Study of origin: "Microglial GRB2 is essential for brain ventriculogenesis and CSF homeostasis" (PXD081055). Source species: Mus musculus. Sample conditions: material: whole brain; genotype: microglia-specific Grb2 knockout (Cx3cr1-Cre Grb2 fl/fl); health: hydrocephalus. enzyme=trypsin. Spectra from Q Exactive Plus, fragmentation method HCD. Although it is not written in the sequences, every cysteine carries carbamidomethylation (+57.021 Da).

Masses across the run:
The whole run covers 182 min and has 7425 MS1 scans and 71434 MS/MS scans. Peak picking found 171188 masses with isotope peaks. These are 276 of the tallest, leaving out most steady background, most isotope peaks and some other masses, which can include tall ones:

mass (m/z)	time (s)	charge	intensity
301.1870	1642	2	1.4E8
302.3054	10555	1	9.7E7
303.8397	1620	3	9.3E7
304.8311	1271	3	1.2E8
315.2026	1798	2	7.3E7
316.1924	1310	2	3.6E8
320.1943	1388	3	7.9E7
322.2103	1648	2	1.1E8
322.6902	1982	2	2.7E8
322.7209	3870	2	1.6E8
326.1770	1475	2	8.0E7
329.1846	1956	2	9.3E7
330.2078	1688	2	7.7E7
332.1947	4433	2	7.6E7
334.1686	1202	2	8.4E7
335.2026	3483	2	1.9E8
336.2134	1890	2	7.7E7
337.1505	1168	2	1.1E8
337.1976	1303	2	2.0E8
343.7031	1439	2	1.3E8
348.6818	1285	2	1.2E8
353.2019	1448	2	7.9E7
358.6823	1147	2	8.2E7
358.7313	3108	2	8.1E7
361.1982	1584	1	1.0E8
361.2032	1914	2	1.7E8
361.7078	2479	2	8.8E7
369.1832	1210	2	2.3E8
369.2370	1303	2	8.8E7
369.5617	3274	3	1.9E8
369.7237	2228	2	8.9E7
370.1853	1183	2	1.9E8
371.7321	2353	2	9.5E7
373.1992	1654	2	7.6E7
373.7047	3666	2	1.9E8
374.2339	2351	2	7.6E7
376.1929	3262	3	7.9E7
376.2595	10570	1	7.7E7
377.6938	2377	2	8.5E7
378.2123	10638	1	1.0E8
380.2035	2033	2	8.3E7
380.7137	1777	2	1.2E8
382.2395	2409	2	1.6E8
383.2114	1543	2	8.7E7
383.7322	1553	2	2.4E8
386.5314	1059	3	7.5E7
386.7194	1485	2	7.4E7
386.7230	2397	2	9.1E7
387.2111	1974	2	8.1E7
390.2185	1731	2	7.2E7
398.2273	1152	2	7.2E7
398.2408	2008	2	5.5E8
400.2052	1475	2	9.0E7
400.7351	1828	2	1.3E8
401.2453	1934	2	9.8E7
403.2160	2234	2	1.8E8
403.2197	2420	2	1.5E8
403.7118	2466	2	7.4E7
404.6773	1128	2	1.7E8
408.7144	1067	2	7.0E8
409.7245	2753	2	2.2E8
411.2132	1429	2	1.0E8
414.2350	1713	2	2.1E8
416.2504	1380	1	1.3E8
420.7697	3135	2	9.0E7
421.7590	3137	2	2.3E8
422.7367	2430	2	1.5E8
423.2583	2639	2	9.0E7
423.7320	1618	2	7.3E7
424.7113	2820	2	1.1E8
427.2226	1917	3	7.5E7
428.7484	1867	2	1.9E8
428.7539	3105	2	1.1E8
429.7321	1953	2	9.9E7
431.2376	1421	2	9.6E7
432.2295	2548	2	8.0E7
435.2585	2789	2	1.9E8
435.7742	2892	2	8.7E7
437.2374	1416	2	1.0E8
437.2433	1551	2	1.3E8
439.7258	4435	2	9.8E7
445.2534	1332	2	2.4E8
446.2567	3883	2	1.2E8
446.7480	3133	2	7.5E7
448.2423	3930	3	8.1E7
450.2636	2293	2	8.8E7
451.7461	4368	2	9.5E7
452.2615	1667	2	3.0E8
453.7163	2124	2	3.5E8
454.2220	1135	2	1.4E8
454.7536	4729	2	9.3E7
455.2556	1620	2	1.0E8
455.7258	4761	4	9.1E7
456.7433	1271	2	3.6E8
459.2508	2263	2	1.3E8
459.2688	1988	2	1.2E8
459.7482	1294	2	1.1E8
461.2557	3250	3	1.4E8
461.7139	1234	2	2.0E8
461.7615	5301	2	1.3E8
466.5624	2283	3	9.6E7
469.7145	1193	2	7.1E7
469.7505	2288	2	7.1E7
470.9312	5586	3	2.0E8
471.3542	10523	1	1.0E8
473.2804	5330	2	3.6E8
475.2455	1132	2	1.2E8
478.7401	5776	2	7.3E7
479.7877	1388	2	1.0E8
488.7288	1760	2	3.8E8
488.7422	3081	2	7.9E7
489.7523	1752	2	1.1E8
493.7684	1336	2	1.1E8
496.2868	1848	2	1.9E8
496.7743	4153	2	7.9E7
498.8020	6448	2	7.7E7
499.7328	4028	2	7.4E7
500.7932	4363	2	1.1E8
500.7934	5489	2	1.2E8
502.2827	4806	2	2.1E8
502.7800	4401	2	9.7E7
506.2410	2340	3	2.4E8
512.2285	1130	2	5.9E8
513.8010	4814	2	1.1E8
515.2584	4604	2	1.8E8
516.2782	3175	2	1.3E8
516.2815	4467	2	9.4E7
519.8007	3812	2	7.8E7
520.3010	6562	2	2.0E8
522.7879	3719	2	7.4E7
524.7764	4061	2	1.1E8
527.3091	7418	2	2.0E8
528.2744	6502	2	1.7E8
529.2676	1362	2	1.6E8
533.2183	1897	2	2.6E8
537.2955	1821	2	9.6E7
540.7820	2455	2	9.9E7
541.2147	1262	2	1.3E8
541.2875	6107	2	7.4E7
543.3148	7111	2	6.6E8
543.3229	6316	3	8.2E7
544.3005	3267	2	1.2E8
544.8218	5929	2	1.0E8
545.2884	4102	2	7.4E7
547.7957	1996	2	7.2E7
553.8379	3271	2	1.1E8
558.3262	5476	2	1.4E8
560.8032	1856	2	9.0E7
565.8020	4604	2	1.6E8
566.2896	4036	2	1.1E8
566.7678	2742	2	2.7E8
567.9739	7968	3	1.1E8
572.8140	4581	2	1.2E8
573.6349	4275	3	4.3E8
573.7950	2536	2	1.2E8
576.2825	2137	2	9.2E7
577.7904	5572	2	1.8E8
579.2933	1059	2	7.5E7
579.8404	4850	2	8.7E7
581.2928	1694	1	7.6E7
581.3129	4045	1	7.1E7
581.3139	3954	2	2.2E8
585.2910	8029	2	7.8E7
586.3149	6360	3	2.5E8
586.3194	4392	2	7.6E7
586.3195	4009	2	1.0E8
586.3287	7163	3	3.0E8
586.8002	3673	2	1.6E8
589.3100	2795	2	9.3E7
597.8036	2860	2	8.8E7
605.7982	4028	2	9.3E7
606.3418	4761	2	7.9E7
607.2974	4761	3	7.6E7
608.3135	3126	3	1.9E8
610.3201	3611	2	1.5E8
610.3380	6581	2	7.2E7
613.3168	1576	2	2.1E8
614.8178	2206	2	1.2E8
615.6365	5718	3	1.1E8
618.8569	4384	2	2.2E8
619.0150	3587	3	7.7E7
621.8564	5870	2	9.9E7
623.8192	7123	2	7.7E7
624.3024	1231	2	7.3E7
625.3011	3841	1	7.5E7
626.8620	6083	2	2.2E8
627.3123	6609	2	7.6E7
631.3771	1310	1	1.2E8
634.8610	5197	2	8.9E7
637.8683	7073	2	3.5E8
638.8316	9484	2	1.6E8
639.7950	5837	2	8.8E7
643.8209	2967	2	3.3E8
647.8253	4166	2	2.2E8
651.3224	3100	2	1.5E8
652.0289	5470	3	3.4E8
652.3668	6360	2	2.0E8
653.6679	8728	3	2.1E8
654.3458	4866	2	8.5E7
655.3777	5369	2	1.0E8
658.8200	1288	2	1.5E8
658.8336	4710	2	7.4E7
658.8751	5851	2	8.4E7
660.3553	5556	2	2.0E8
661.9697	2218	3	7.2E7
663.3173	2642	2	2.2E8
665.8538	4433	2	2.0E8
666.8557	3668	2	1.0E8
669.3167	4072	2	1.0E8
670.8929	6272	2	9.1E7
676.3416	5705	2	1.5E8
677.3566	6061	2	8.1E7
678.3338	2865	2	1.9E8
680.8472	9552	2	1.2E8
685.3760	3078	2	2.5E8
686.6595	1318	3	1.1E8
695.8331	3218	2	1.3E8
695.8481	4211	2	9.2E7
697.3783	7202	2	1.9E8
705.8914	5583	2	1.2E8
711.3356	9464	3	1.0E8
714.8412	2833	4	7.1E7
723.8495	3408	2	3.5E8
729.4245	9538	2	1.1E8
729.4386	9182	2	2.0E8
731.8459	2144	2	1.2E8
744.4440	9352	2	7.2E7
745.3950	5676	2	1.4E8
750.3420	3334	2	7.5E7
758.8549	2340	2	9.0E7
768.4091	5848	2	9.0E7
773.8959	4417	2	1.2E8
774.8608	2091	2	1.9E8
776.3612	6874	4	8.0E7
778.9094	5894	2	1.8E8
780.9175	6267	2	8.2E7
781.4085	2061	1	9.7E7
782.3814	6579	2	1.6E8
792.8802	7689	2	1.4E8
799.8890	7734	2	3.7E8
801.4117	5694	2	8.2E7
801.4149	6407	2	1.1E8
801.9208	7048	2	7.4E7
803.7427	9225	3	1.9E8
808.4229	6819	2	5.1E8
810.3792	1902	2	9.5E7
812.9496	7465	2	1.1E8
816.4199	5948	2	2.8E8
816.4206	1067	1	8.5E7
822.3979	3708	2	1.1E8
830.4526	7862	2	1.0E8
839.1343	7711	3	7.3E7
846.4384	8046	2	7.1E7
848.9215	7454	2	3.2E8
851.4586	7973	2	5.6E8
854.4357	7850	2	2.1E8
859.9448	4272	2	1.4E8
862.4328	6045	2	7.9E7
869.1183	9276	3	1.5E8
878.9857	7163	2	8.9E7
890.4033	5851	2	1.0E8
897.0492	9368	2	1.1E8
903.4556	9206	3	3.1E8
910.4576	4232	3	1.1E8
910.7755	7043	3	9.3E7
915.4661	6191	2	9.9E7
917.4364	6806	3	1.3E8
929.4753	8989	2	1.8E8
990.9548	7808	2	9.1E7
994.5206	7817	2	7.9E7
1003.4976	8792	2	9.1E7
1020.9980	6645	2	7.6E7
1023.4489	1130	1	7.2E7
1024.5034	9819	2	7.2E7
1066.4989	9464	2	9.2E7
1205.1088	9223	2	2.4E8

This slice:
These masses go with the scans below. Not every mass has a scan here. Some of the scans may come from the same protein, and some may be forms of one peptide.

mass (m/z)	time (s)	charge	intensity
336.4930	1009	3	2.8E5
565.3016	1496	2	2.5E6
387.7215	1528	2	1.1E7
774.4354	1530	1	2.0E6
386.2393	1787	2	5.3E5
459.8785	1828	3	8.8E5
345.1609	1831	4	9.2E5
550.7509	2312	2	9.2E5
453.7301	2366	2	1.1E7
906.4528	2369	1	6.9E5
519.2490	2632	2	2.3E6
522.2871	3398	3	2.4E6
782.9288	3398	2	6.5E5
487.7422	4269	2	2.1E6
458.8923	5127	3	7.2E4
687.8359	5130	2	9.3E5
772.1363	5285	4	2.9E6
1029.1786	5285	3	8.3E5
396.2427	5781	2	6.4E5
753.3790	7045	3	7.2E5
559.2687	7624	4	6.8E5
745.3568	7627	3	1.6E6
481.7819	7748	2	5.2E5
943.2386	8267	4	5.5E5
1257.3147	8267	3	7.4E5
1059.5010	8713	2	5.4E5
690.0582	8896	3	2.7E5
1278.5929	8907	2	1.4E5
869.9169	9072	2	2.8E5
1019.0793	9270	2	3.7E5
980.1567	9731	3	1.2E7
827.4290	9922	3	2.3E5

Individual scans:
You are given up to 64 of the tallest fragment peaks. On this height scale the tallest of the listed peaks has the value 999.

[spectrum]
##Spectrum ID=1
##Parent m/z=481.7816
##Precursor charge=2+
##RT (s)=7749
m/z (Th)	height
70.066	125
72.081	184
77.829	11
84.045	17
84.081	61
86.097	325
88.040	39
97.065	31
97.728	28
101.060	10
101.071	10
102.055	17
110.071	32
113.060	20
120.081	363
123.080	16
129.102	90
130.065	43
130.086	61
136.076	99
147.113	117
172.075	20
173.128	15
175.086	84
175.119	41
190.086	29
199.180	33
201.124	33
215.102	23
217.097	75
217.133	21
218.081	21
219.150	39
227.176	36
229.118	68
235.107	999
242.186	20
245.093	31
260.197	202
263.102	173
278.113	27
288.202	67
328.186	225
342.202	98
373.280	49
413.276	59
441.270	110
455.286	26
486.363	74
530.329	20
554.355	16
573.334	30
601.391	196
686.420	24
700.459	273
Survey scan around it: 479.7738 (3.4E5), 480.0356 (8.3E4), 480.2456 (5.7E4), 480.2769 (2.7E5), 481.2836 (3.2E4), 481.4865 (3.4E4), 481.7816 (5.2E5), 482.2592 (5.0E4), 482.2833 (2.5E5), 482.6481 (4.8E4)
Assignments: 147.113 [y1 +K] | 260.197 [y2 +I] | 373.280 [y3 +I] | 486.363 [y4 +L] | 601.391 [y5 +D] | 700.459 [y6 +V] | 263.102 [b2 +DF] | 129.102 [y1-18] | 130.086 [y1-17] | 242.186 [y2-18] | 245.093 [b2-18] | 88.040 [a1] | 235.107 [a2] | 199.180 [int. LI-28] | 201.124 [int. DL-28] | 215.102 [int. VD] | 227.176 [int. LI] | 229.118 [int. DL] | 328.186 [int. VDL] | 342.202 [int. DLI] | 441.270 [int. VDLI] | 455.286 [int. DLII] | 72.081 [imm. V] | 84.081 [imm. K-17] | 86.097 [imm. L/I] | 120.081 [imm. F]
Peptide: DFVDLIIK - confident, 99%
From: Serine/threonine-protein phosphatase 6 regulatory subunit 3 (Ppp6r3, Q922D4)

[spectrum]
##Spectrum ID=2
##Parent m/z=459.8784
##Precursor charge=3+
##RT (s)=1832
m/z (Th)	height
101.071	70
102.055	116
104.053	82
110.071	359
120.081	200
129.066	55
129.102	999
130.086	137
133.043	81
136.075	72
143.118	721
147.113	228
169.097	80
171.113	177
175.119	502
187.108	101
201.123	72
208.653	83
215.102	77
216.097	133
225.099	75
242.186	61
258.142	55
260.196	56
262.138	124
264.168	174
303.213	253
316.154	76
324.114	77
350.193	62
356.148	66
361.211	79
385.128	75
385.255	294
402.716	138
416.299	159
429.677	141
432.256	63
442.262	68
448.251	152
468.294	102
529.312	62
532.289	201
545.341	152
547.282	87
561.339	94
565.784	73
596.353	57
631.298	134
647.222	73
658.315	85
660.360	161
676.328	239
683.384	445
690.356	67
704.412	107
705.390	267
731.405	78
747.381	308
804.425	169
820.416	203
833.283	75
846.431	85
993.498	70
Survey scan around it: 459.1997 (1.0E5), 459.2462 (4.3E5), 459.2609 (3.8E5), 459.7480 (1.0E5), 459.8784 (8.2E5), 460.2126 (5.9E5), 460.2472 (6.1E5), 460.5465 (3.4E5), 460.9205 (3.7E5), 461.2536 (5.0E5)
Assignments: 175.119 [y1 +R] | 303.213 [y2 +K] | 416.299 [y3 +I] | 208.653 [y3^2+] | 545.341 [y4 +E] | 660.360 [y5 +D] | 731.405 [y6 +A] | 846.431 [y7 +D] | 993.498 [y8 +F] | 565.784 [y9^2+ +H] | 385.128 [b3 +CSH] | 647.222 [b5 +FD] | 324.114 [b5^2+] | 833.283 [b7 +AD] | 264.168 [y4-18^2+] | 133.043 [a1] | 102.055 [imm. E] | 110.071 [imm. H] | 120.081 [imm. F]
Peptide: CSHFDADEIKR - confident, 99%
From: Calcineurin subunit B type 1 (Ppp3r1, Q63810)

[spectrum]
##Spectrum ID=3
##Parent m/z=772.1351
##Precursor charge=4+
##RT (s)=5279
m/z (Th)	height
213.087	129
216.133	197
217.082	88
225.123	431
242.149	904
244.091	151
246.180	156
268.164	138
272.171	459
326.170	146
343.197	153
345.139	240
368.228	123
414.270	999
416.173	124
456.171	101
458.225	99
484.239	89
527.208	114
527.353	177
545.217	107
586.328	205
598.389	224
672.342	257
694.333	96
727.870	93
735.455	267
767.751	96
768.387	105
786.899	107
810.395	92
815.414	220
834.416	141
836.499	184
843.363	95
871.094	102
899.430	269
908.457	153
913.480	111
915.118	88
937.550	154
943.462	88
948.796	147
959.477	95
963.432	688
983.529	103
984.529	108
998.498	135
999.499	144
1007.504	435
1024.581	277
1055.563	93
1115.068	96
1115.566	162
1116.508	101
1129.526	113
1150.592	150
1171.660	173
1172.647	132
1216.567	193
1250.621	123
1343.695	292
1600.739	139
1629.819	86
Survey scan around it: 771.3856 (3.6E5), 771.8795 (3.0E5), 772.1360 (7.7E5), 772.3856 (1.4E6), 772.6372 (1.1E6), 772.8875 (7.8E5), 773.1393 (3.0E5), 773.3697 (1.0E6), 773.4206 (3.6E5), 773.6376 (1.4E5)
Assignments: 246.180 [y2 +VK] | 414.270 [y4 +PA] | 527.353 [y5 +L] | 598.389 [y6 +A] | 735.455 [y7 +H] | 368.228 [y7^2+] | 836.499 [y8 +T] | 937.550 [y9 +T] | 1024.581 [y10 +S] | 1171.660 [y11 +F] | 586.328 [y11^2+] | 1343.695 [y13 +GD] | 672.342 [y13^2+] | 786.899 [y15^2+ +TQ] | 1629.819 [y16 +G] | 815.414 [y16^2+] | 908.457 [y17^2+ +W] | 1007.504 [y19^2+ +PT] | 1115.068 [y21^2+ +SK] | 1150.592 [y22^2+ +A] | 810.395 [y23^3+ +E] | 1250.621 [y24^2+ +A] | 915.118 [y26^3+ +DQ] | 948.796 [y27^3+ +T] | 242.149 [b2 +LQ] | 343.197 [b3 +T] | 458.225 [b4 +D] | 727.870 [y14-17^2+] | 998.498 [y19-18^2+] | 225.123 [b2-17] | 326.170 [b3-17] | 1116.508 [b21-18^2+] | 216.133 [int. SK] | 217.082 [int. TD] | 244.091 [int. DQ] | 268.164 [int. PAV] | 345.139 [int. QTD] | 1115.566 [y21^2+ isotope]
Peptide: LQTDQAEASKPTWGTQGDFSTTHALPAVK - confident, 99%
From: Calcium-dependent secretion activator 1 (Cadps, Q80TJ1)

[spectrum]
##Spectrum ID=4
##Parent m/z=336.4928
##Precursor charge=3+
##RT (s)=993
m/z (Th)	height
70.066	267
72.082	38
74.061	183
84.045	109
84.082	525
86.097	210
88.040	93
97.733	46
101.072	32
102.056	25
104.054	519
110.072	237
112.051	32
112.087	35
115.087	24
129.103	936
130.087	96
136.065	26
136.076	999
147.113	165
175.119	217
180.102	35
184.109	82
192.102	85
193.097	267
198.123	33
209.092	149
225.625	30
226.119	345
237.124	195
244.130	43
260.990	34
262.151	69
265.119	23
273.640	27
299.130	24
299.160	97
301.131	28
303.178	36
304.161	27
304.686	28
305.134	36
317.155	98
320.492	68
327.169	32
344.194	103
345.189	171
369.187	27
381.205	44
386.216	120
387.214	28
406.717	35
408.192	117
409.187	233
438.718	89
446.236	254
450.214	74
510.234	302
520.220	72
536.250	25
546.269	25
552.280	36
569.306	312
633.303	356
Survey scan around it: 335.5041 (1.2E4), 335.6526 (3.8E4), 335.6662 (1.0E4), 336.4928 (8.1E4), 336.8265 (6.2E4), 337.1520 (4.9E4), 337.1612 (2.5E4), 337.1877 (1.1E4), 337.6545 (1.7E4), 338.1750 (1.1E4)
Assignments: 147.113 [y1 +K] | 74.061 [y1^2+] | 408.192 [y3 +NM(+15.99)] | 536.250 [y4 +Q] | 633.303 [y5 +P] | 317.155 [y5^2+] | 381.205 [y6^2+ +K] | 438.718 [y7^2+ +D] | 129.103 [y1-18] | 130.087 [y1-17] | 344.194 [y3-64] | 569.306 [y5-64] | 406.717 [y7-64^2+] | 70.066 [imm. P] | 84.045 [imm. Q-17] | 84.082 [imm. K-17] | 88.040 [imm. D] | 101.072 [imm. Q] | 104.054 [imm. M]
Peptide: MDKPQNM(+15.99)K - confident, 99%
From: Calcium-dependent secretion activator 1 (Cadps, Q80TJ1)

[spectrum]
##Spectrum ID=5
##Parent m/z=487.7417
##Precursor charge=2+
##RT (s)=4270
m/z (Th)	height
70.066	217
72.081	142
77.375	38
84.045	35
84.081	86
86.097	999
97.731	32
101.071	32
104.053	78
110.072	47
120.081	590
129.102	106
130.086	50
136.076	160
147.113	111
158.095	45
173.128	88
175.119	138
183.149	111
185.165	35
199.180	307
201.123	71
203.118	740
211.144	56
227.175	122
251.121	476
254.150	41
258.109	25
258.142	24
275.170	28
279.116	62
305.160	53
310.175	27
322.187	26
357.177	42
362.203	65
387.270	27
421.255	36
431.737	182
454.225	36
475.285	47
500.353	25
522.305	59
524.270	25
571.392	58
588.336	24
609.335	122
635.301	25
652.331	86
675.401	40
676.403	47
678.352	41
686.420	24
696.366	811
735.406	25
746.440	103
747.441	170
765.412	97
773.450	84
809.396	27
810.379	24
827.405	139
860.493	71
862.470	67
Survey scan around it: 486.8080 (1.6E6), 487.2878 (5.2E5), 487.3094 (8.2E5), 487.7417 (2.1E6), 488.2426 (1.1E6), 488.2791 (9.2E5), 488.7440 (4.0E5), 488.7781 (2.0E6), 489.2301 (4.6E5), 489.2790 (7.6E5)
Assignments: 175.119 [y1 +R] | 322.187 [y2 +F] | 421.255 [y3 +V] | 522.305 [y4 +T] | 609.335 [y5 +S] | 696.366 [y6 +S] | 827.405 [y7 +M] | 279.116 [b2 +FM] | 305.160 [y2-17] | 678.352 [y6-18] | 809.396 [y7-18] | 810.379 [y7-17] | 251.121 [a2] | 72.081 [imm. V] | 104.053 [imm. M] | 120.081 [imm. F]
Peptide: FMSSTVFR - confident, 99%
From: Phosphatidylinositol 4-phosphate 5-kinase type-1 gamma (Pip5k1c, O70161)
Probable co-eluting peptide: LLATVLSQK, 2+, precursor 486.81. Ions: 147.113 [y1] | 227.175 [b2] | 275.170 [y2] | 362.203 [y3] | 475.285 [y4] | 675.401 [y6] | 746.440 [y7]

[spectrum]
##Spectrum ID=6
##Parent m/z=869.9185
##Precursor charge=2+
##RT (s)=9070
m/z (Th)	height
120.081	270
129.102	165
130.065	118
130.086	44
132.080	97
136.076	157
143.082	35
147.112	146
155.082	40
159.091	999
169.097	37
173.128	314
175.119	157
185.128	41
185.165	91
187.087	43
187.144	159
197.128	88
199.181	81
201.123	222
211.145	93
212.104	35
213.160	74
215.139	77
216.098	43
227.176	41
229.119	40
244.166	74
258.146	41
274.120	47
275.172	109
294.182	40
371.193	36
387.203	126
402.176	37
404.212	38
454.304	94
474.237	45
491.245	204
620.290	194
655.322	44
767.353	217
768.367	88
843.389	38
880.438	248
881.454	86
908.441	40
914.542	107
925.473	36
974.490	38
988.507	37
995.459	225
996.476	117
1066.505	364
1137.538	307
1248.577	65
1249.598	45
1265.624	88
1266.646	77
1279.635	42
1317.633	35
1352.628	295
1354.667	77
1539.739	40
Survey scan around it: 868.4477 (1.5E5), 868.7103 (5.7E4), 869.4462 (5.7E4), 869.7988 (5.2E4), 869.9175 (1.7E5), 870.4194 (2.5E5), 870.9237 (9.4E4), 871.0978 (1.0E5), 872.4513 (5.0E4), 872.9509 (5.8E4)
Assignments: 147.112 [y1 +K] | 275.172 [y3 +GA] | 404.212 [y4 +E] | 491.245 [y5 +S] | 620.290 [y6 +E] | 767.353 [y7 +F] | 880.438 [y8 +L] | 995.459 [y9 +D] | 1066.505 [y10 +A] | 1137.538 [y11 +A] | 1352.628 [y13 +SQ] | 201.123 [b2 +SL] | 387.203 [b3 +W] | 474.237 [b4 +S] | 1248.577 [b11] | 129.102 [y1-18] | 130.086 [y1-17] | 258.146 [y3-17] | 655.322 [b6-18] | 173.128 [a2] | 143.082 [int. AA] | 216.098 [int. SQ] | 229.119 [int. DL] | 274.120 [int. WS] | 371.193 [int. AADL] | 402.176 [int. WSQ] | 120.081 [imm. F] | 159.091 [imm. W]
Peptide: SLWSQAADLFESEGAK - confident, 99%
From: Glutamyl-tRNA(Gln) amidotransferase subunit A, mitochondrial (Qrsl1, Q9CZN8)

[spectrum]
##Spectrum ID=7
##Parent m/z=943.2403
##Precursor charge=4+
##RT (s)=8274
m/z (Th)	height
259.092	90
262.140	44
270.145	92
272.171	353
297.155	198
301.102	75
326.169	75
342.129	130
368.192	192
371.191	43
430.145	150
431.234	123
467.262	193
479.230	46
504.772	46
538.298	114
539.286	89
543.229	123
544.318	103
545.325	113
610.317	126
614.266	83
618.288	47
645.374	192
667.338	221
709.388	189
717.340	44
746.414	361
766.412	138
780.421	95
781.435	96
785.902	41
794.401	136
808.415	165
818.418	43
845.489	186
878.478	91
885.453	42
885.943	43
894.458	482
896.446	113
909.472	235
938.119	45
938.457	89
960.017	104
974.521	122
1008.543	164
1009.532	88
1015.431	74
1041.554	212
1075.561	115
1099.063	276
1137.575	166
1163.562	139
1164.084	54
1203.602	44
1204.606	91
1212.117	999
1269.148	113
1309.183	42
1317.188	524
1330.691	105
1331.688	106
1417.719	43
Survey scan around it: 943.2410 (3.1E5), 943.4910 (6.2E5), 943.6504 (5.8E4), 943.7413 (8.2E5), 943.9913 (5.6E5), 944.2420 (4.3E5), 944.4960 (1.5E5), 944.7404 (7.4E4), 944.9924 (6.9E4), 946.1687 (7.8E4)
Assignments: 431.234 [y3 +QQR] | 544.318 [y4 +L] | 645.374 [y5 +T] | 746.414 [y6 +T] | 845.489 [y7 +V] | 974.521 [y8 +E] | 1075.561 [y9 +T] | 538.298 [y9^2+] | 878.478 [y15^2+] | 960.017 [y16^2+ +Y] | 1041.554 [y17^2+ +Y] | 1099.063 [y18^2+ +D] | 1212.117 [y20^2+ +PE] | 808.415 [y20^3+] | 1317.188 [y22^2+ +PL] | 539.286 [b5] | 610.317 [b6 +A] | 709.388 [b7 +V] | 780.421 [b8 +A] | 909.472 [b9 +E] | 1008.543 [b10 +V] | 1137.575 [b11 +E] | 1203.602 [y20-17^2+] | 1330.691 [b13-17] | 297.155 [int. PAQ] | 326.169 [int. VEP] | 342.129 [int. PED] | 368.192 [int. PAQA] | 371.191 [int. AVAE] | 467.262 [int. PAQAV] | 1331.688 [b13-17 isotope]
Peptide: IEPAQAVAEVEPLPEDYYTRPVNLTEVTTLQQR - confident, 99%
From: Dynactin subunit 4 (Dctn4, Q8CBY8)

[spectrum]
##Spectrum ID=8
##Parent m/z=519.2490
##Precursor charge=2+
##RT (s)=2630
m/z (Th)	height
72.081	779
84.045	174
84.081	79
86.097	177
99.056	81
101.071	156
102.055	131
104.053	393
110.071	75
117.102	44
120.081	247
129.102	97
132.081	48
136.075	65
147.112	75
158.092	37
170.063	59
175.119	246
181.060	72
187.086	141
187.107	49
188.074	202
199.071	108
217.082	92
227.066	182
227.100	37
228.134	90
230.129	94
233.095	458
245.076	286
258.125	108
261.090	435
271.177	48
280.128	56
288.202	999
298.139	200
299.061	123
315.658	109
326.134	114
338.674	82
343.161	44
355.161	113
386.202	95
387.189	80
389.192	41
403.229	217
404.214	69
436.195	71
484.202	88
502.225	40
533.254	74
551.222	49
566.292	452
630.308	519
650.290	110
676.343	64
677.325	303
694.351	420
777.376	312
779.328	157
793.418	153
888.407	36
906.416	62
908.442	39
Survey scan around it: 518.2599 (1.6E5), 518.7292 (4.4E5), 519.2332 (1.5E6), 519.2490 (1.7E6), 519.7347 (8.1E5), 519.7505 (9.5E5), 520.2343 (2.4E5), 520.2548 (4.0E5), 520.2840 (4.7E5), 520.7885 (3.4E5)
Assignments: 175.119 [y1 +R] | 288.202 [y2 +L] | 403.229 [y3 +D] | 566.292 [y4 +Y] | 694.351 [y5 +Q] | 793.418 [y6 +V] | 908.442 [y7 +D] | 245.076 [b2 +ED] | 158.092 [y1-17] | 271.177 [y2-17] | 386.202 [y3-17] | 676.343 [y5-18] | 677.325 [y5-17] | 338.674 [y5-18^2+] | 227.066 [b2-18] | 326.134 [b3-18] | 102.055 [a1] | 217.082 [a2] | 228.134 [int. VQ] | 343.161 [int. DVQ] | 72.081 [imm. V] | 84.045 [imm. E-18] | 86.097 [imm. L/I] | 101.071 [imm. Q] | 136.075 [imm. Y]
Peptide: EDVQYDLR - confident, 99%
From: Phosphatidylinositol 4-phosphate 5-kinase type-1 gamma (Pip5k1c, O70161)
Probable co-eluting peptide: MEFPEQEK, 2+, precursor 519.23. Ions: 147.112 [y1] | 261.090 [b2] | 404.214 [y3] | 533.254 [y4] | 630.308 [y5] | 777.376 [y6] | 906.416 [y7]

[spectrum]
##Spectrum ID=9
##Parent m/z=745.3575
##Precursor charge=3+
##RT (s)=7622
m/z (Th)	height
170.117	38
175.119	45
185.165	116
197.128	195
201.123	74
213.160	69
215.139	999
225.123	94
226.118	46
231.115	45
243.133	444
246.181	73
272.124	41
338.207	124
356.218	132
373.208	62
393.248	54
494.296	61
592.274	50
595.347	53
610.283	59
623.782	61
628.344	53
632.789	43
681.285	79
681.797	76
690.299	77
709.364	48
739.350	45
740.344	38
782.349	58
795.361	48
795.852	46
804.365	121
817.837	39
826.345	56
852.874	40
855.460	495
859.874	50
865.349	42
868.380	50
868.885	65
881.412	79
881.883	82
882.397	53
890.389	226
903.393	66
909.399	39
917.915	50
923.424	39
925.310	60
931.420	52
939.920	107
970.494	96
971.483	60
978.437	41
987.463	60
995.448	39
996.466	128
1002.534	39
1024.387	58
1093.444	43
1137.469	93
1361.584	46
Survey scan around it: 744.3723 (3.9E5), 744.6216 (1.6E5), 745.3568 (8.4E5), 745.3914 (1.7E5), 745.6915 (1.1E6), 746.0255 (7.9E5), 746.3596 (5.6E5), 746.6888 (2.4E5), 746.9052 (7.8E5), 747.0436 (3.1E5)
Assignments: 246.181 [y2 +VK] | 393.248 [y3 +F] | 197.128 [y3^2+] | 494.296 [y4 +T] | 595.347 [y5 +T] | 855.460 [y7 +PY] | 970.494 [y8 +D] | 804.365 [y14^2+] | 890.389 [y16^2+ +GD] | 939.920 [y17^2+ +V] | 996.466 [y18^2+ +L] | 243.133 [b2 +EI] | 356.218 [b3 +L] | 795.361 [y14-18^2+] | 795.852 [y14-17^2+] | 852.874 [y15-18^2+] | 881.883 [y16-17^2+] | 987.463 [y18-18^2+] | 225.123 [b2-18] | 338.207 [b3-18] | 1361.584 [b13-18] | 215.139 [a2] | 739.350 [prec-18^3+] | 185.165 [int. LV-28] | 201.123 [int. TV] | 213.160 [int. LV] | 272.124 [int. VGD] | 610.283 [int. PYTTF]
Peptide: EILVGDVGQTVDDPYTTFVK with a calcium ion in place of two protons (+37.947 Da) (unlocalised) - fairly confident, 90%
From: Cofilin-1 (Cfl1, P18760)

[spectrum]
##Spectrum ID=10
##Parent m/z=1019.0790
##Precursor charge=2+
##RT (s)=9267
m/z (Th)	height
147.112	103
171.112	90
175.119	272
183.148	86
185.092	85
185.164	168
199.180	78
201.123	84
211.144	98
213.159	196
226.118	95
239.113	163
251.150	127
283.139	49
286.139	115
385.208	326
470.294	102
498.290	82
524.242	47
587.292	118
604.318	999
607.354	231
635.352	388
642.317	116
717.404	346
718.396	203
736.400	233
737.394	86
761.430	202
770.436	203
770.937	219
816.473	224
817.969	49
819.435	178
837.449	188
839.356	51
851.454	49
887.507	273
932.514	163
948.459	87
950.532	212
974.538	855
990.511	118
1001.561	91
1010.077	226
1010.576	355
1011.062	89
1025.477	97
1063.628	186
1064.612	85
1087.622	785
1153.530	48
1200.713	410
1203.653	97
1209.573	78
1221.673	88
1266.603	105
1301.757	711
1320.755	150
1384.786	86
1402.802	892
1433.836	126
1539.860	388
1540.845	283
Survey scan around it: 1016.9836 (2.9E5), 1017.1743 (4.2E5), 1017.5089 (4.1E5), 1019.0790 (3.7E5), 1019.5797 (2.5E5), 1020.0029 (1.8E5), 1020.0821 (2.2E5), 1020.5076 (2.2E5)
Assignments: 175.119 [y1 +R] | 604.318 [y5] | 717.404 [y6 +I] | 816.473 [y7 +V] | 887.507 [y8 +A] | 974.538 [y9 +S] | 1087.622 [y10 +L] | 1200.713 [y11 +L] | 1301.757 [y12 +T] | 1402.802 [y13 +T] | 1539.860 [y14 +H] | 770.436 [y14^2+] | 213.159 [b2 +VL] | 385.208 [b4 +GD] | 498.290 [b5 +I] | 635.352 [b6 +H] | 736.400 [b7 +T] | 837.449 [b8 +T] | 950.532 [b9 +L] | 1063.628 [b10 +L] | 1221.673 [b12 +SA] | 1320.755 [b13 +V] | 1433.836 [b14 +I] | 587.292 [y5-17] | 1384.786 [y13-18] | 761.430 [y14-18^2+] | 817.969 [y15-18^2+] | 718.396 [b7-18] | 819.435 [b8-18] | 932.514 [b9-18] | 1203.653 [b12-18] | 185.164 [a2] | 470.294 [a5] | 607.354 [a6] | 1010.077 [prec-18^2+] | 1010.576 [prec-17^2+] | 171.112 [int. LG] | 183.148 [int. IP-28] | 201.123 [int. LS] | 211.144 [int. IP] | 239.113 [int. HT] | 251.150 [int. IH] | 283.139 [int. PNA] | 286.139 [int. LGD] | 770.937 [y14^2+ isotope]
Peptide: VLGDIHTTLLSAVIPNAFR - confident, 99%
From: Ganglioside-induced differentiation-associated protein 1-like 1 (Gdap1l1, Q8VE33)

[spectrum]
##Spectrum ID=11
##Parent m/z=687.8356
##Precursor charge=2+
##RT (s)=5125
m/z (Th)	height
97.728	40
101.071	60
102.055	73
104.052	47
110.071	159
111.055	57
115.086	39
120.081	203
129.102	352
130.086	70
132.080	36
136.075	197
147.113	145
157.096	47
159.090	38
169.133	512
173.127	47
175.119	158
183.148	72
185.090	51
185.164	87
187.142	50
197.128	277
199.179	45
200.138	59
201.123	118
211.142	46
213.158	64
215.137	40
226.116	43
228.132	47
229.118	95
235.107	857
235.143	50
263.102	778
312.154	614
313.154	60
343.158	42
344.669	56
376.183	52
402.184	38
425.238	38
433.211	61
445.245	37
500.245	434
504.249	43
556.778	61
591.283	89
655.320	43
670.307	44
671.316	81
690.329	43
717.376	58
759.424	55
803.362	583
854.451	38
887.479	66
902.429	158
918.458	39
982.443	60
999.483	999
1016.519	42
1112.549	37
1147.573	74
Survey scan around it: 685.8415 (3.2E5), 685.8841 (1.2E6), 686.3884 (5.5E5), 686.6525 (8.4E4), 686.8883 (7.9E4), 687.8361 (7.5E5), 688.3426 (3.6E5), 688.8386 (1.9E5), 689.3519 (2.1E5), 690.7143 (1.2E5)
Assignments: 175.119 [y1 +R] | 433.211 [y4 +SNG] | 504.249 [y5 +A] | 591.283 [y6 +S] | 344.669 [y7^2+ +P] | 803.362 [y8 +D] | 402.184 [y8^2+] | 902.429 [y9 +V] | 999.483 [y10 +P] | 500.245 [y10^2+] | 1112.549 [y11 +L] | 556.778 [y11^2+] | 263.102 [b2 +DF] | 376.183 [b3 +L] | 671.316 [y7-17] | 982.443 [y10-17] | 235.107 [a2] | 157.096 [int. PS-28] | 169.133 [int. PV-28] | 183.148 [int. LP-28] | 185.090 [int. PS] | 197.128 [int. PV] | 211.142 [int. LP] | 312.154 [int. PVD] | 343.158 [int. PSAS] | 425.238 [int. LPVD] | 120.081 [imm. F]
Peptide: DFLPVDPSASNGR - confident, 99%
From: Receptor-type tyrosine-protein phosphatase S (Ptprs, B0V2N1)

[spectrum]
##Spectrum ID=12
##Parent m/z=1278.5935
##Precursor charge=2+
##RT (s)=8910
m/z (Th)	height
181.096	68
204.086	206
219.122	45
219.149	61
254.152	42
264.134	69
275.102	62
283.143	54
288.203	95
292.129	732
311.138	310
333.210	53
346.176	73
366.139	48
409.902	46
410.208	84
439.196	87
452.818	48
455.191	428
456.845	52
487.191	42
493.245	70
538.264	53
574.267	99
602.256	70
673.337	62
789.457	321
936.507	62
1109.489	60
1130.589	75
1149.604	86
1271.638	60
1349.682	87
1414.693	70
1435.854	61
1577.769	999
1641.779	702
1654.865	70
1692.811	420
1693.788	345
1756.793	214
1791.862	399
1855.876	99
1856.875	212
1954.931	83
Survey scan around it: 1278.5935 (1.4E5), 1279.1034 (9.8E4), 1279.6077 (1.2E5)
Assignments: 288.203 [y2 +LR] | 789.457 [y6] | 936.507 [y7 +M(+15.99)] | 1641.779 [y13] | 1756.793 [y14 +D] | 1855.876 [y15 +V] | 1954.931 [y16 +V] | 292.129 [b2 +YQ] | 455.191 [b3 +Y] | 602.256 [b4 +F] | 1149.604 [y9-64] | 1349.682 [y11-64] | 1577.769 [y13-64] | 1692.811 [y14-64] | 1791.862 [y15-64] | 275.102 [b2-17] | 264.134 [a2] | 574.267 [a4] | 410.208 [int. YFV] | 439.196 [int. QYF] | 538.264 [int. QYFV] | 1856.875 [y15 isotope]
Peptide: YQYFVVDPMAEYNM(+15.99)PQYILR - leaning, 80%; else YQYFVVDPM(+15.99)AEYNMPQYILR - doubtful, 10%
From: Receptor-type tyrosine-protein phosphatase S (Ptprs, B0V2N1) (or a close relative)

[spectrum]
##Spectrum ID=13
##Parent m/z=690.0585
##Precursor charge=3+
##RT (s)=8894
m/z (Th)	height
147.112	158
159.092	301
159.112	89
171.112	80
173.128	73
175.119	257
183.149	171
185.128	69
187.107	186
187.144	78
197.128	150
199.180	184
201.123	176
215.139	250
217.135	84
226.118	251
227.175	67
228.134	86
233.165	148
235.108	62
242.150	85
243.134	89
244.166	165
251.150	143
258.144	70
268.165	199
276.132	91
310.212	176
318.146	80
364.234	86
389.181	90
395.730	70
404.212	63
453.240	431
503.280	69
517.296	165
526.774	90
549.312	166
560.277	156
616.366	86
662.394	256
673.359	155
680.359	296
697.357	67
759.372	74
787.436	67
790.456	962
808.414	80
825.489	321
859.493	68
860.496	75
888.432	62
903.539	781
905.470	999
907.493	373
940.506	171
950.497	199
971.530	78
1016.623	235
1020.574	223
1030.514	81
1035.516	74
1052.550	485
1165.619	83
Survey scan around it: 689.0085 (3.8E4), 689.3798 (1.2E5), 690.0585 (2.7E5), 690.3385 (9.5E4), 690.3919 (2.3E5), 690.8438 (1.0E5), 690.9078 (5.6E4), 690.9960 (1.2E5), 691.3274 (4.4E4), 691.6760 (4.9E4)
Assignments: 147.112 [y1 +K] | 404.212 [y3 +QE] | 517.296 [y4 +L] | 680.359 [y5 +Y] | 808.414 [y6 +Q] | 905.470 [y7 +P] | 453.240 [y7^2+] | 526.774 [y8^2+ +F] | 1165.619 [y9 +I] | 251.150 [b2 +LH] | 364.234 [b3 +L] | 549.312 [b5 +QG] | 662.394 [b6 +L] | 790.456 [b7 +Q] | 395.730 [b7^2+] | 903.539 [b8 +I] | 1016.623 [b9 +I] | 258.144 [y2-18] | 1035.516 [y8-17] | 171.112 [int. GL] | 199.180 [int. II-28] | 226.118 [int. PQ] | 227.175 [int. II] | 242.150 [int. LQ] | 389.181 [int. PQY]
Peptide: LHLQGLQIIFPQYLQEK - confident, 99%
From: BMP/retinoic acid-inducible neural-specific protein 1 (Brinp1, Q920P3)

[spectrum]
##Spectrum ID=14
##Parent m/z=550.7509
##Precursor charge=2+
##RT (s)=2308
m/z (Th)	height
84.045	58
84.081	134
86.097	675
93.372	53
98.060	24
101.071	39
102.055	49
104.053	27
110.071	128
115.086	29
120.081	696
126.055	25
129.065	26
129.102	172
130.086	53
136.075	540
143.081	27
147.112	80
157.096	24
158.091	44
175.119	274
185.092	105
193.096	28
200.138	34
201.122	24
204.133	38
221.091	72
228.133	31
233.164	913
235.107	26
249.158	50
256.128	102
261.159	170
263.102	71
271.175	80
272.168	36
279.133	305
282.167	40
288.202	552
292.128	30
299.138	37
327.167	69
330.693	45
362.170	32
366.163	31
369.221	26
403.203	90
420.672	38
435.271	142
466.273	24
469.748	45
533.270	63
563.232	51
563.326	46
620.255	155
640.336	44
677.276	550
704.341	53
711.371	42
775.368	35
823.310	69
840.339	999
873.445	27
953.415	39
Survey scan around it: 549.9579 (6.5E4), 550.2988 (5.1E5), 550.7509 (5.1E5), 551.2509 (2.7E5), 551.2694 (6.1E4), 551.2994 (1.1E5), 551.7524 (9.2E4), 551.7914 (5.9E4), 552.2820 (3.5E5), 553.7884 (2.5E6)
Assignments: 175.119 [y1 +R] | 403.203 [y4 +GGN] | 563.232 [y5 +C] | 620.255 [y6 +G] | 677.276 [y7 +G] | 840.339 [y8 +Y] | 420.672 [y8^2+] | 953.415 [y9 +I] | 261.159 [b2 +FI] | 158.091 [y1-17] | 823.310 [y8-17] | 233.164 [a2] | 193.096 [int. YG-28] | 221.091 [int. YG] | 86.097 [imm. L/I] | 120.081 [imm. F] | 136.075 [imm. Y]
Peptide: FIYGGCGGNR - confident, 99%
From: Amyloid beta precursor like protein 2 (Cdebp, Q61482)

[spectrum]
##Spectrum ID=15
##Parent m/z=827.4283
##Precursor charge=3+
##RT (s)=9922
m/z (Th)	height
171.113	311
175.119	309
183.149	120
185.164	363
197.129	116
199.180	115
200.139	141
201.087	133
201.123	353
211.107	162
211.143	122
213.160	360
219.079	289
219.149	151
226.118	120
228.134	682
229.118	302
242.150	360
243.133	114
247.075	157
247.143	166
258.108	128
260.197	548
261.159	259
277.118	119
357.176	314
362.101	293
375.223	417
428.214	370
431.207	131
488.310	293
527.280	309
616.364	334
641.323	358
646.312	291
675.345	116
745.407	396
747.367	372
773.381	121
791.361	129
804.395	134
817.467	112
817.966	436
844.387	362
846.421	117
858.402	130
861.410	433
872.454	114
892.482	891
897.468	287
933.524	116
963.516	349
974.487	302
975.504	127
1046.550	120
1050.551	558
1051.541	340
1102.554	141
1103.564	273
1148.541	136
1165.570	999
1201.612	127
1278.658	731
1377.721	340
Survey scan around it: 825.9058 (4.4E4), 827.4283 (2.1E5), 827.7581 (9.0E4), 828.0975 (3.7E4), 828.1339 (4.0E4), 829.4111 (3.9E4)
Assignments: none
Peptide: unassigned

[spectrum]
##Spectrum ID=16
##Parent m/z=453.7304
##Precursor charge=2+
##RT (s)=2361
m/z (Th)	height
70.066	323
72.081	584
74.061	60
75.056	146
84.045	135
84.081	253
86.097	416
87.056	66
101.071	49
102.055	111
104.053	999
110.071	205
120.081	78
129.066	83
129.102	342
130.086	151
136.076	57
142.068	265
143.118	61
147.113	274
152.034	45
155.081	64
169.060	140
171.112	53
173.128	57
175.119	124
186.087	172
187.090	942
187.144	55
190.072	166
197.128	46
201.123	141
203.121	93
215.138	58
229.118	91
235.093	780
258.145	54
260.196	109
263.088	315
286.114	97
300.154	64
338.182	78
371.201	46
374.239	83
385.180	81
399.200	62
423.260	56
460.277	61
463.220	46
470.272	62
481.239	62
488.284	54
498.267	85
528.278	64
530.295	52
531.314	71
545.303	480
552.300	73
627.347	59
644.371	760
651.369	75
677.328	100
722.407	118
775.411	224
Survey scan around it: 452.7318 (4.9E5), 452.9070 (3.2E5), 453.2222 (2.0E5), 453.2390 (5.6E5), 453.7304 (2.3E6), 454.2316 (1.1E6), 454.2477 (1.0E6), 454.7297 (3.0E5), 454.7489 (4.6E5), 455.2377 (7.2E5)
Assignments: 147.113 [y1 +K] | 260.196 [y2 +L] | 374.239 [y3 +N] | 488.284 [y4 +N] | 545.303 [y5 +G] | 644.371 [y6 +V] | 775.411 [y7 +M] | 263.088 [b2 +MM] | 129.102 [y1-18] | 130.086 [y1-17] | 470.272 [y4-18] | 528.278 [y5-17] | 627.347 [y6-17] | 235.093 [a2] | 286.114 [int. GNN] | 385.180 [int. VGNN] | 399.200 [int. GNNL] | 72.081 [imm. V] | 84.081 [imm. K-17] | 86.097 [imm. L/I] | 87.056 [imm. N] | 104.053 [imm. M]
Peptide: MMVGNNLK - confident, 99%
From: Calcineurin subunit B type 1 (Ppp3r1, Q63810) (or a close relative)

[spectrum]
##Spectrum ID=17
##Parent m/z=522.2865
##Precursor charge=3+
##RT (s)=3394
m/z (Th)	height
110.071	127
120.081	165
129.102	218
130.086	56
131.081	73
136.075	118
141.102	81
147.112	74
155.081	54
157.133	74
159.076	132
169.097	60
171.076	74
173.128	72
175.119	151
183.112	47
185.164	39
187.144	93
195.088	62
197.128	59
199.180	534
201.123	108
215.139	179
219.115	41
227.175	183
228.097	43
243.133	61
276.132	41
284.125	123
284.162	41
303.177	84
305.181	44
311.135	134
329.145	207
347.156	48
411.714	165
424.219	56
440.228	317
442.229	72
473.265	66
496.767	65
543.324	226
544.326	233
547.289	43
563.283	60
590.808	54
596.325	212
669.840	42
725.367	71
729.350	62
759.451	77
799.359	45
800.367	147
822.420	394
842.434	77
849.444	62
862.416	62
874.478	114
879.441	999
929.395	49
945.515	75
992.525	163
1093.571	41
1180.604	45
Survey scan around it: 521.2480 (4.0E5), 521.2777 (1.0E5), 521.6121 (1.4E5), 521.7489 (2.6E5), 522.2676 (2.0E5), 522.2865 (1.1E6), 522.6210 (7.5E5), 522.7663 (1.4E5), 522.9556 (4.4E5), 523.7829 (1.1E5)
Assignments: 175.119 [y1 +R] | 303.177 [y2 +Q] | 596.325 [y5 +GVH] | 725.367 [y6 +E] | 822.420 [y7 +P] | 411.714 [y7^2+] | 879.441 [y8 +G] | 440.228 [y8^2+] | 992.525 [y9 +I] | 496.767 [y9^2+] | 1093.571 [y10 +T] | 547.289 [y10^2+] | 1180.604 [y11 +S] | 590.808 [y11^2+] | 669.840 [y13^2+ +SA] | 227.175 [b2 +IL] | 862.416 [y8-17] | 199.180 [a2] | 131.081 [int. SA-28] | 155.081 [int. GP] | 159.076 [int. SA] | 173.128 [int. LS-28] | 183.112 [int. LS-18] | 187.144 [int. TI-28] | 197.128 [int. TI-18] | 201.123 [int. LS] | 215.139 [int. TI] | 284.125 [int. GPE] | 347.156 [int. SAST] | 110.071 [imm. H]
Peptide: ILSASTIGPEGVHQR - confident, 99%
From: Isoform 7 of PALM2-AKAP2 fusion protein (Pakap, O54931-7)

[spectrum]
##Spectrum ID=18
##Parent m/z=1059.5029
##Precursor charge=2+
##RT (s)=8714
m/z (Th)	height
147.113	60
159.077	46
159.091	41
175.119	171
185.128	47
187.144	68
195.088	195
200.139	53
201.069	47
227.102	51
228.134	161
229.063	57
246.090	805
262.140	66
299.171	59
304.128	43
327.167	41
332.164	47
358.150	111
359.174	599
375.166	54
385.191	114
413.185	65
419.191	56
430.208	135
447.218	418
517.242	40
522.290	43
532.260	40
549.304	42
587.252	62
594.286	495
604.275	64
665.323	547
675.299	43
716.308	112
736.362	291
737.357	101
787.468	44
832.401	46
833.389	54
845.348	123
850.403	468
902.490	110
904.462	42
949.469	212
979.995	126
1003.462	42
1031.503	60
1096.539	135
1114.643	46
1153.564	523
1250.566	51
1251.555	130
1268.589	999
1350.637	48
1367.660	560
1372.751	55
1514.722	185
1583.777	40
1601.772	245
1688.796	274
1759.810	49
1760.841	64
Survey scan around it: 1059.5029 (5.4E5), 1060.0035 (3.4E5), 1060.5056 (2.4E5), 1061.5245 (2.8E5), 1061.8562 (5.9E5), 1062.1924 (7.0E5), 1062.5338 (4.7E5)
Assignments: 147.113 [y1 +K] | 262.140 [y2 +D] | 447.218 [y4 +GQ] | 594.286 [y5 +F] | 665.323 [y6 +A] | 736.362 [y7 +A] | 949.469 [y9 +VN] | 1096.539 [y10 +F] | 1153.564 [y11 +G] | 1367.660 [y13 +VN(+0.98)] | 1514.722 [y14 +F] | 1601.772 [y15 +S] | 1688.796 [y16 +S] | 1759.810 [y17 +A] | 246.090 [b2 +MN] | 359.174 [b3 +L] | 430.208 [b4 +A] | 517.242 [b5 +S] | 604.275 [b6 +S] | 850.403 [b8 +FV] | 1268.589 [b12] | 1350.637 [y13-17] | 229.063 [b2-17] | 413.185 [b4-17] | 587.252 [b6-17] | 832.401 [b8-18] | 833.389 [b8-17] | 1250.566 [b12-18] | 1251.555 [b12-17] | 159.077 [int. AS] | 185.128 [int. LA] | 200.139 [int. NL-28] | 228.134 [int. NL] | 299.171 [int. NLA] | 419.191 [int. FVN(+0.98)G]
Peptide: MNLASSFVN(+0.98)GFVNAAFGQDK - confident, 99%
From: 26S proteasome non-ATPase regulatory subunit 2 (Psmd2, Q8VDM4)

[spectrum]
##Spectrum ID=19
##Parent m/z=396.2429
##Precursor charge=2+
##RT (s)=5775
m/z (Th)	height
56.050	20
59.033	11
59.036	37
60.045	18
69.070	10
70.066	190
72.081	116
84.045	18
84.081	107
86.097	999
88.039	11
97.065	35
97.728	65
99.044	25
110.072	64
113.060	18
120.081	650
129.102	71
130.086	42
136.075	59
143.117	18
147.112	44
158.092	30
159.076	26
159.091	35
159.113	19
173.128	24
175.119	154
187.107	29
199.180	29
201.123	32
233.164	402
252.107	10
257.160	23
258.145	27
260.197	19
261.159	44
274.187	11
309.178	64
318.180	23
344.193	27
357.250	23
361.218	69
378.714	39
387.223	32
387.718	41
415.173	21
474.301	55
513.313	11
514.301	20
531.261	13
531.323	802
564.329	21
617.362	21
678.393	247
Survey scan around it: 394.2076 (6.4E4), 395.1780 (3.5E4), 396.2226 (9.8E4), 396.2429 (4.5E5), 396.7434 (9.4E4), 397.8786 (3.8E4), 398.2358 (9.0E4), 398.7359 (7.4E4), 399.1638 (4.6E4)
Assignments: 175.119 [y1 +R] | 274.187 [y2 +V] | 361.218 [y3 +S] | 474.301 [y4 +L] | 531.323 [y5 +G] | 678.393 [y6 +F] | 261.159 [b2 +LF] | 318.180 [b3 +G] | 617.362 [b6 +LSV] | 158.092 [y1-17] | 257.160 [y2-17] | 344.193 [y3-17] | 513.313 [y5-18] | 514.301 [y5-17] | 233.164 [a2] | 159.113 [int. SV-28] | 173.128 [int. LS-28] | 187.107 [int. SV] | 201.123 [int. LS] | 258.145 [int. GLS] | 60.045 [imm. S] | 72.081 [imm. V] | 86.097 [imm. L/I] | 120.081 [imm. F]
Peptide: LFGLSVR - confident, 99%
From: BMP/retinoic acid-inducible neural-specific protein 1 (Brinp1, Q920P3)

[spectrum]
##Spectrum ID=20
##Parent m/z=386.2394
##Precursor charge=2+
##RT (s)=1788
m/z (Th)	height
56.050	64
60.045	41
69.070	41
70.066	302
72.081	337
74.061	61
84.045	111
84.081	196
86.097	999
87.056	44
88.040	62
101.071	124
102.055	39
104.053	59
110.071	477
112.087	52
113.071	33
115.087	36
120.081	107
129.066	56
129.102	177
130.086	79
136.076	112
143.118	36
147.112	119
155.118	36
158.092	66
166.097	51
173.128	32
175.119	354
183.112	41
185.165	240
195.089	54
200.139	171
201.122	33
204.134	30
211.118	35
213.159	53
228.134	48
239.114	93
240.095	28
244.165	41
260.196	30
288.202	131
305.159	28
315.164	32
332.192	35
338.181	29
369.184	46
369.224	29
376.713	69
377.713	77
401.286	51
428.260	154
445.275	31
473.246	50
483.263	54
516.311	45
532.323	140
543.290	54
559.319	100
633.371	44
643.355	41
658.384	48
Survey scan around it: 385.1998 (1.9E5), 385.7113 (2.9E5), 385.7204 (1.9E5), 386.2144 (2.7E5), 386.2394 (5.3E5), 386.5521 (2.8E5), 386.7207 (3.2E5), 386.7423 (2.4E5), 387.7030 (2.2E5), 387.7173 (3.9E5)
Assignments: 147.112 [y1 +K] | 204.134 [y2 +G] | 332.192 [y3 +Q] | 445.275 [y4 +L] | 559.319 [y5 +N] | 658.384 [y6 +V] | 213.159 [b2 +IV] | 129.102 [y1-18] | 130.086 [y1-17] | 315.164 [y3-17] | 185.165 [a2] | 72.081 [imm. V] | 84.045 [imm. Q-17] | 84.081 [imm. K-17] | 86.097 [imm. L/I] | 87.056 [imm. N] | 101.071 [imm. Q]
Peptide: IVNLQGK - confident, 99%
From: Mitogen-activated protein kinase kinase kinase kinase 5 (Map4k5, Q8BPM2)

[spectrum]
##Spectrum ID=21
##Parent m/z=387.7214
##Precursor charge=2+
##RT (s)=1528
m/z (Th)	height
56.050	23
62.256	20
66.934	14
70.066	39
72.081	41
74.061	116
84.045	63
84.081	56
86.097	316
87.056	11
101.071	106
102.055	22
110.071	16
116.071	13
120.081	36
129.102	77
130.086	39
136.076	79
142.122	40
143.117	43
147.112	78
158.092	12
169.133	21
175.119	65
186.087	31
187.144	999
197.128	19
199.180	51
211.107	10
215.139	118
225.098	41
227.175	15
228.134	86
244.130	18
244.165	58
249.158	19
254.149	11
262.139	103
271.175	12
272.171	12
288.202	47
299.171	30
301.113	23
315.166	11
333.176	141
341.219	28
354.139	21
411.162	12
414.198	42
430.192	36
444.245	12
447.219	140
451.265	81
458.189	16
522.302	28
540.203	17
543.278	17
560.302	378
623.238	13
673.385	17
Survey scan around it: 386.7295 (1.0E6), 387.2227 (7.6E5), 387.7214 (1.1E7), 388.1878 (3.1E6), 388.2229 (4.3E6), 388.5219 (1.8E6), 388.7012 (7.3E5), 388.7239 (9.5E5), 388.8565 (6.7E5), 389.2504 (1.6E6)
Assignments: 147.112 [y1 +K] | 262.139 [y2 +D] | 333.176 [y3 +A] | 447.219 [y4 +N] | 560.302 [y5 +I] | 673.385 [y6 +I] | 215.139 [b2 +TI] | 129.102 [y1-18] | 130.086 [y1-17] | 244.130 [y2-18] | 315.166 [y3-18] | 430.192 [y4-17] | 543.278 [y5-17] | 197.128 [b2-18] | 74.061 [a1] | 187.144 [a2] | 158.092 [int. NA-28] | 186.087 [int. NA] | 199.180 [int. II-28] | 227.175 [int. II] | 228.134 [int. IN] | 299.171 [int. INA] | 301.113 [int. NAD] | 341.219 [int. IIN] | 414.198 [int. INAD] | 84.081 [imm. K-17] | 86.097 [imm. L/I] | 87.056 [imm. N]
Peptide: TIINADK - confident, 99%
From: Calcineurin subunit B type 1 (Ppp3r1, Q63810)

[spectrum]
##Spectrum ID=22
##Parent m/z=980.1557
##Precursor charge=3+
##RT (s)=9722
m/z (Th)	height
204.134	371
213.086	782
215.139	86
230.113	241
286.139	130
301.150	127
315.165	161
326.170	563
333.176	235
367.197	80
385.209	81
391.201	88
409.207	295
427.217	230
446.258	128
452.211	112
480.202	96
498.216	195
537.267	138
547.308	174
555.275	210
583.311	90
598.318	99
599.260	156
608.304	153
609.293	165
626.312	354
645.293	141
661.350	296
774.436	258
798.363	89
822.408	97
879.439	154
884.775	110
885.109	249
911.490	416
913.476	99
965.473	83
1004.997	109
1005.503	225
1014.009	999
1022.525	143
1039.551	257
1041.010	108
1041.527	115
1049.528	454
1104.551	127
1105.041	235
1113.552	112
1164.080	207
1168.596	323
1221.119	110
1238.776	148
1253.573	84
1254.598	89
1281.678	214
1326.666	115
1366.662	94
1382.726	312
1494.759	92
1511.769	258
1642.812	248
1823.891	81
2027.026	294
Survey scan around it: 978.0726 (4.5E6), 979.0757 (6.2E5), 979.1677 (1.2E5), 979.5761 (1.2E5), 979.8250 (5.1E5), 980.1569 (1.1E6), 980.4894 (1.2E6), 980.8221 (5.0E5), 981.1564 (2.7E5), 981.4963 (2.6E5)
Assignments: none
Peptide: unassigned

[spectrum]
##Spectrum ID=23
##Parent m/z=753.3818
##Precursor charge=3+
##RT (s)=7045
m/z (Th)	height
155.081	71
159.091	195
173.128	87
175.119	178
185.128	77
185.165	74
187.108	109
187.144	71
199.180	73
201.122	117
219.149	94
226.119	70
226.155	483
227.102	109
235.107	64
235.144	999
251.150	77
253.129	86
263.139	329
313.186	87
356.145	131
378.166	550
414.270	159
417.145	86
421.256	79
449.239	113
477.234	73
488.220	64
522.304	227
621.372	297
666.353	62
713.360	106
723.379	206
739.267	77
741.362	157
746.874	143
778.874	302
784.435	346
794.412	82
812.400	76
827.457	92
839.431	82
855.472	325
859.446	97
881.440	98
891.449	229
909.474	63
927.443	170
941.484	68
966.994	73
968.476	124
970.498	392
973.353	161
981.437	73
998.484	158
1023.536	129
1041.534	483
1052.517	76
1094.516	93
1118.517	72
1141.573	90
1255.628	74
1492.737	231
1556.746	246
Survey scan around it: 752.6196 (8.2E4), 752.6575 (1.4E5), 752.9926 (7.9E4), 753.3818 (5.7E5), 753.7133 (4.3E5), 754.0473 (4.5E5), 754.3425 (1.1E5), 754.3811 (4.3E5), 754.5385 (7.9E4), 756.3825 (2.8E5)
Assignments: 175.119 [y1 +R] | 421.256 [y3 +FV] | 522.304 [y4 +T] | 621.372 [y5 +V] | 784.435 [y6 +Y] | 855.472 [y7 +A] | 970.498 [y8 +D] | 1041.534 [y9 +A] | 1255.628 [y11 +DV] | 1556.746 [y14 +PGM(+15.99)] | 778.874 [y14^2+] | 891.449 [y16^2+ +PK] | 263.139 [b2 +YV] | 378.166 [b3 +D] | 477.234 [b4 +V] | 1118.517 [b10] | 1492.737 [y14-64] | 746.874 [y14-64^2+] | 859.446 [y16-64^2+] | 839.431 [b8-17] | 235.144 [a2] | 449.239 [a4] | 155.081 [int. PG] | 173.128 [int. VT-28] | 201.122 [int. VT] | 226.155 [int. PK] | 235.107 [int. AY] | 417.145 [int. PGM(+15.99)D]
Peptide: YVDVPKPGM(+15.99)DVADAYVTFVR - fairly confident, 90%
From: Calcium-dependent secretion activator 1 (Cadps, Q80TJ1)

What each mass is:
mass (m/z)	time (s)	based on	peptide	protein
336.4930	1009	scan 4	MDKPQNM(+15.99)K	Cadps
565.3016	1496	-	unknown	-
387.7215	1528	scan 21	TIINADK	Ppp3r1
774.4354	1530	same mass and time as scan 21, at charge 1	TIINADK	Ppp3r1
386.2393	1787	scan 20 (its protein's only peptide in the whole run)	IVNLQGK	Map4k5 (rests on one peptide)
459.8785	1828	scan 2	CSHFDADEIKR	Ppp3r1
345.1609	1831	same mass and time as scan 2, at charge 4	CSHFDADEIKR	Ppp3r1
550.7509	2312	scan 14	FIYGGCGGNR	Cdebp
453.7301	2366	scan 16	MMVGNNLK	Ppp3r1 (or a close relative)
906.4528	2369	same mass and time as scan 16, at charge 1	MMVGNNLK	Ppp3r1 (or a close relative)
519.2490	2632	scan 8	EDVQYDLR	Pip5k1c
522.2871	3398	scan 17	ILSASTIGPEGVHQR	Pakap
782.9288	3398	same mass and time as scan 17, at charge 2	ILSASTIGPEGVHQR	Pakap
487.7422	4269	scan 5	FMSSTVFR	Pip5k1c
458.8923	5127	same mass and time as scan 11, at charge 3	DFLPVDPSASNGR	Ptprs
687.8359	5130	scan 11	DFLPVDPSASNGR	Ptprs
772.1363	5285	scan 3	LQTDQAEASKPTWGTQGDFSTTHALPAVK	Cadps
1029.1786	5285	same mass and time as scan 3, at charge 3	LQTDQAEASKPTWGTQGDFSTTHALPAVK	Cadps
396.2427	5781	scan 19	LFGLSVR	Brinp1
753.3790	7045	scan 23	YVDVPKPGM(+15.99)DVADAYVTFVR	Cadps
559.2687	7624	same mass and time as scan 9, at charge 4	EILVGDVGQTVDDPYTTFVK and a calcium ion in place of two protons (+37.947 Da), position not fixed by the fragments	Cfl1
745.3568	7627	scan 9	EILVGDVGQTVDDPYTTFVK + a calcium ion in place of two protons (+37.947 Da) (site open)	Cfl1
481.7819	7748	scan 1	DFVDLIIK	Ppp6r3
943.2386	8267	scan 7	IEPAQAVAEVEPLPEDYYTRPVNLTEVTTLQQR	Dctn4
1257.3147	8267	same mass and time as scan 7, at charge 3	IEPAQAVAEVEPLPEDYYTRPVNLTEVTTLQQR	Dctn4
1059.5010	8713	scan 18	MNLASSFVN(+0.98)GFVNAAFGQDK	Psmd2
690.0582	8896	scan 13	LHLQGLQIIFPQYLQEK	Brinp1
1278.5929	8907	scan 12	YQYFVVDPMAEYNM(+15.99)PQYILR (site uncertain)	Ptprs (or a close relative)
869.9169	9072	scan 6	SLWSQAADLFESEGAK	Qrsl1
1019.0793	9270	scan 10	VLGDIHTTLLSAVIPNAFR	Gdap1l1
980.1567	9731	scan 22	unknown	-
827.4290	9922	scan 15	unknown	-

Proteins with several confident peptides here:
- Scans 2, 16 and 21: 3 peptides of Calcineurin subunit B type 1 (Ppp3r1, Q63810). These scans cover residues 12-22, 118-125 and 136-142 of its 170 residues. 1 of the peptides could also come from a close relative.
- Scans 3, 4 and 23: 3 peptides of Calcium-dependent secretion activator 1 (Cadps, Q80TJ1). These scans cover residues 429-457, 514-521 and 1221-1240 of its 1355 residues.
- Scans 5 and 8: 2 peptides of Phosphatidylinositol 4-phosphate 5-kinase type-1 gamma (Pip5k1c, O70161). These scans cover residues 438-445 and 484-491 of its 661 residues.
- Scans 11 and 12: 2 peptides of Receptor-type tyrosine-protein phosphatase S (Ptprs, B0V2N1). These scans cover residues 171-183 and 1761-1780 of its 1907 residues. 1 of the peptides could also come from a close relative.
- Scans 13 and 19: 2 peptides of BMP/retinoic acid-inducible neural-specific protein 1 (Brinp1, Q920P3). These scans cover residues 225-241 and 363-369 of its 760 residues.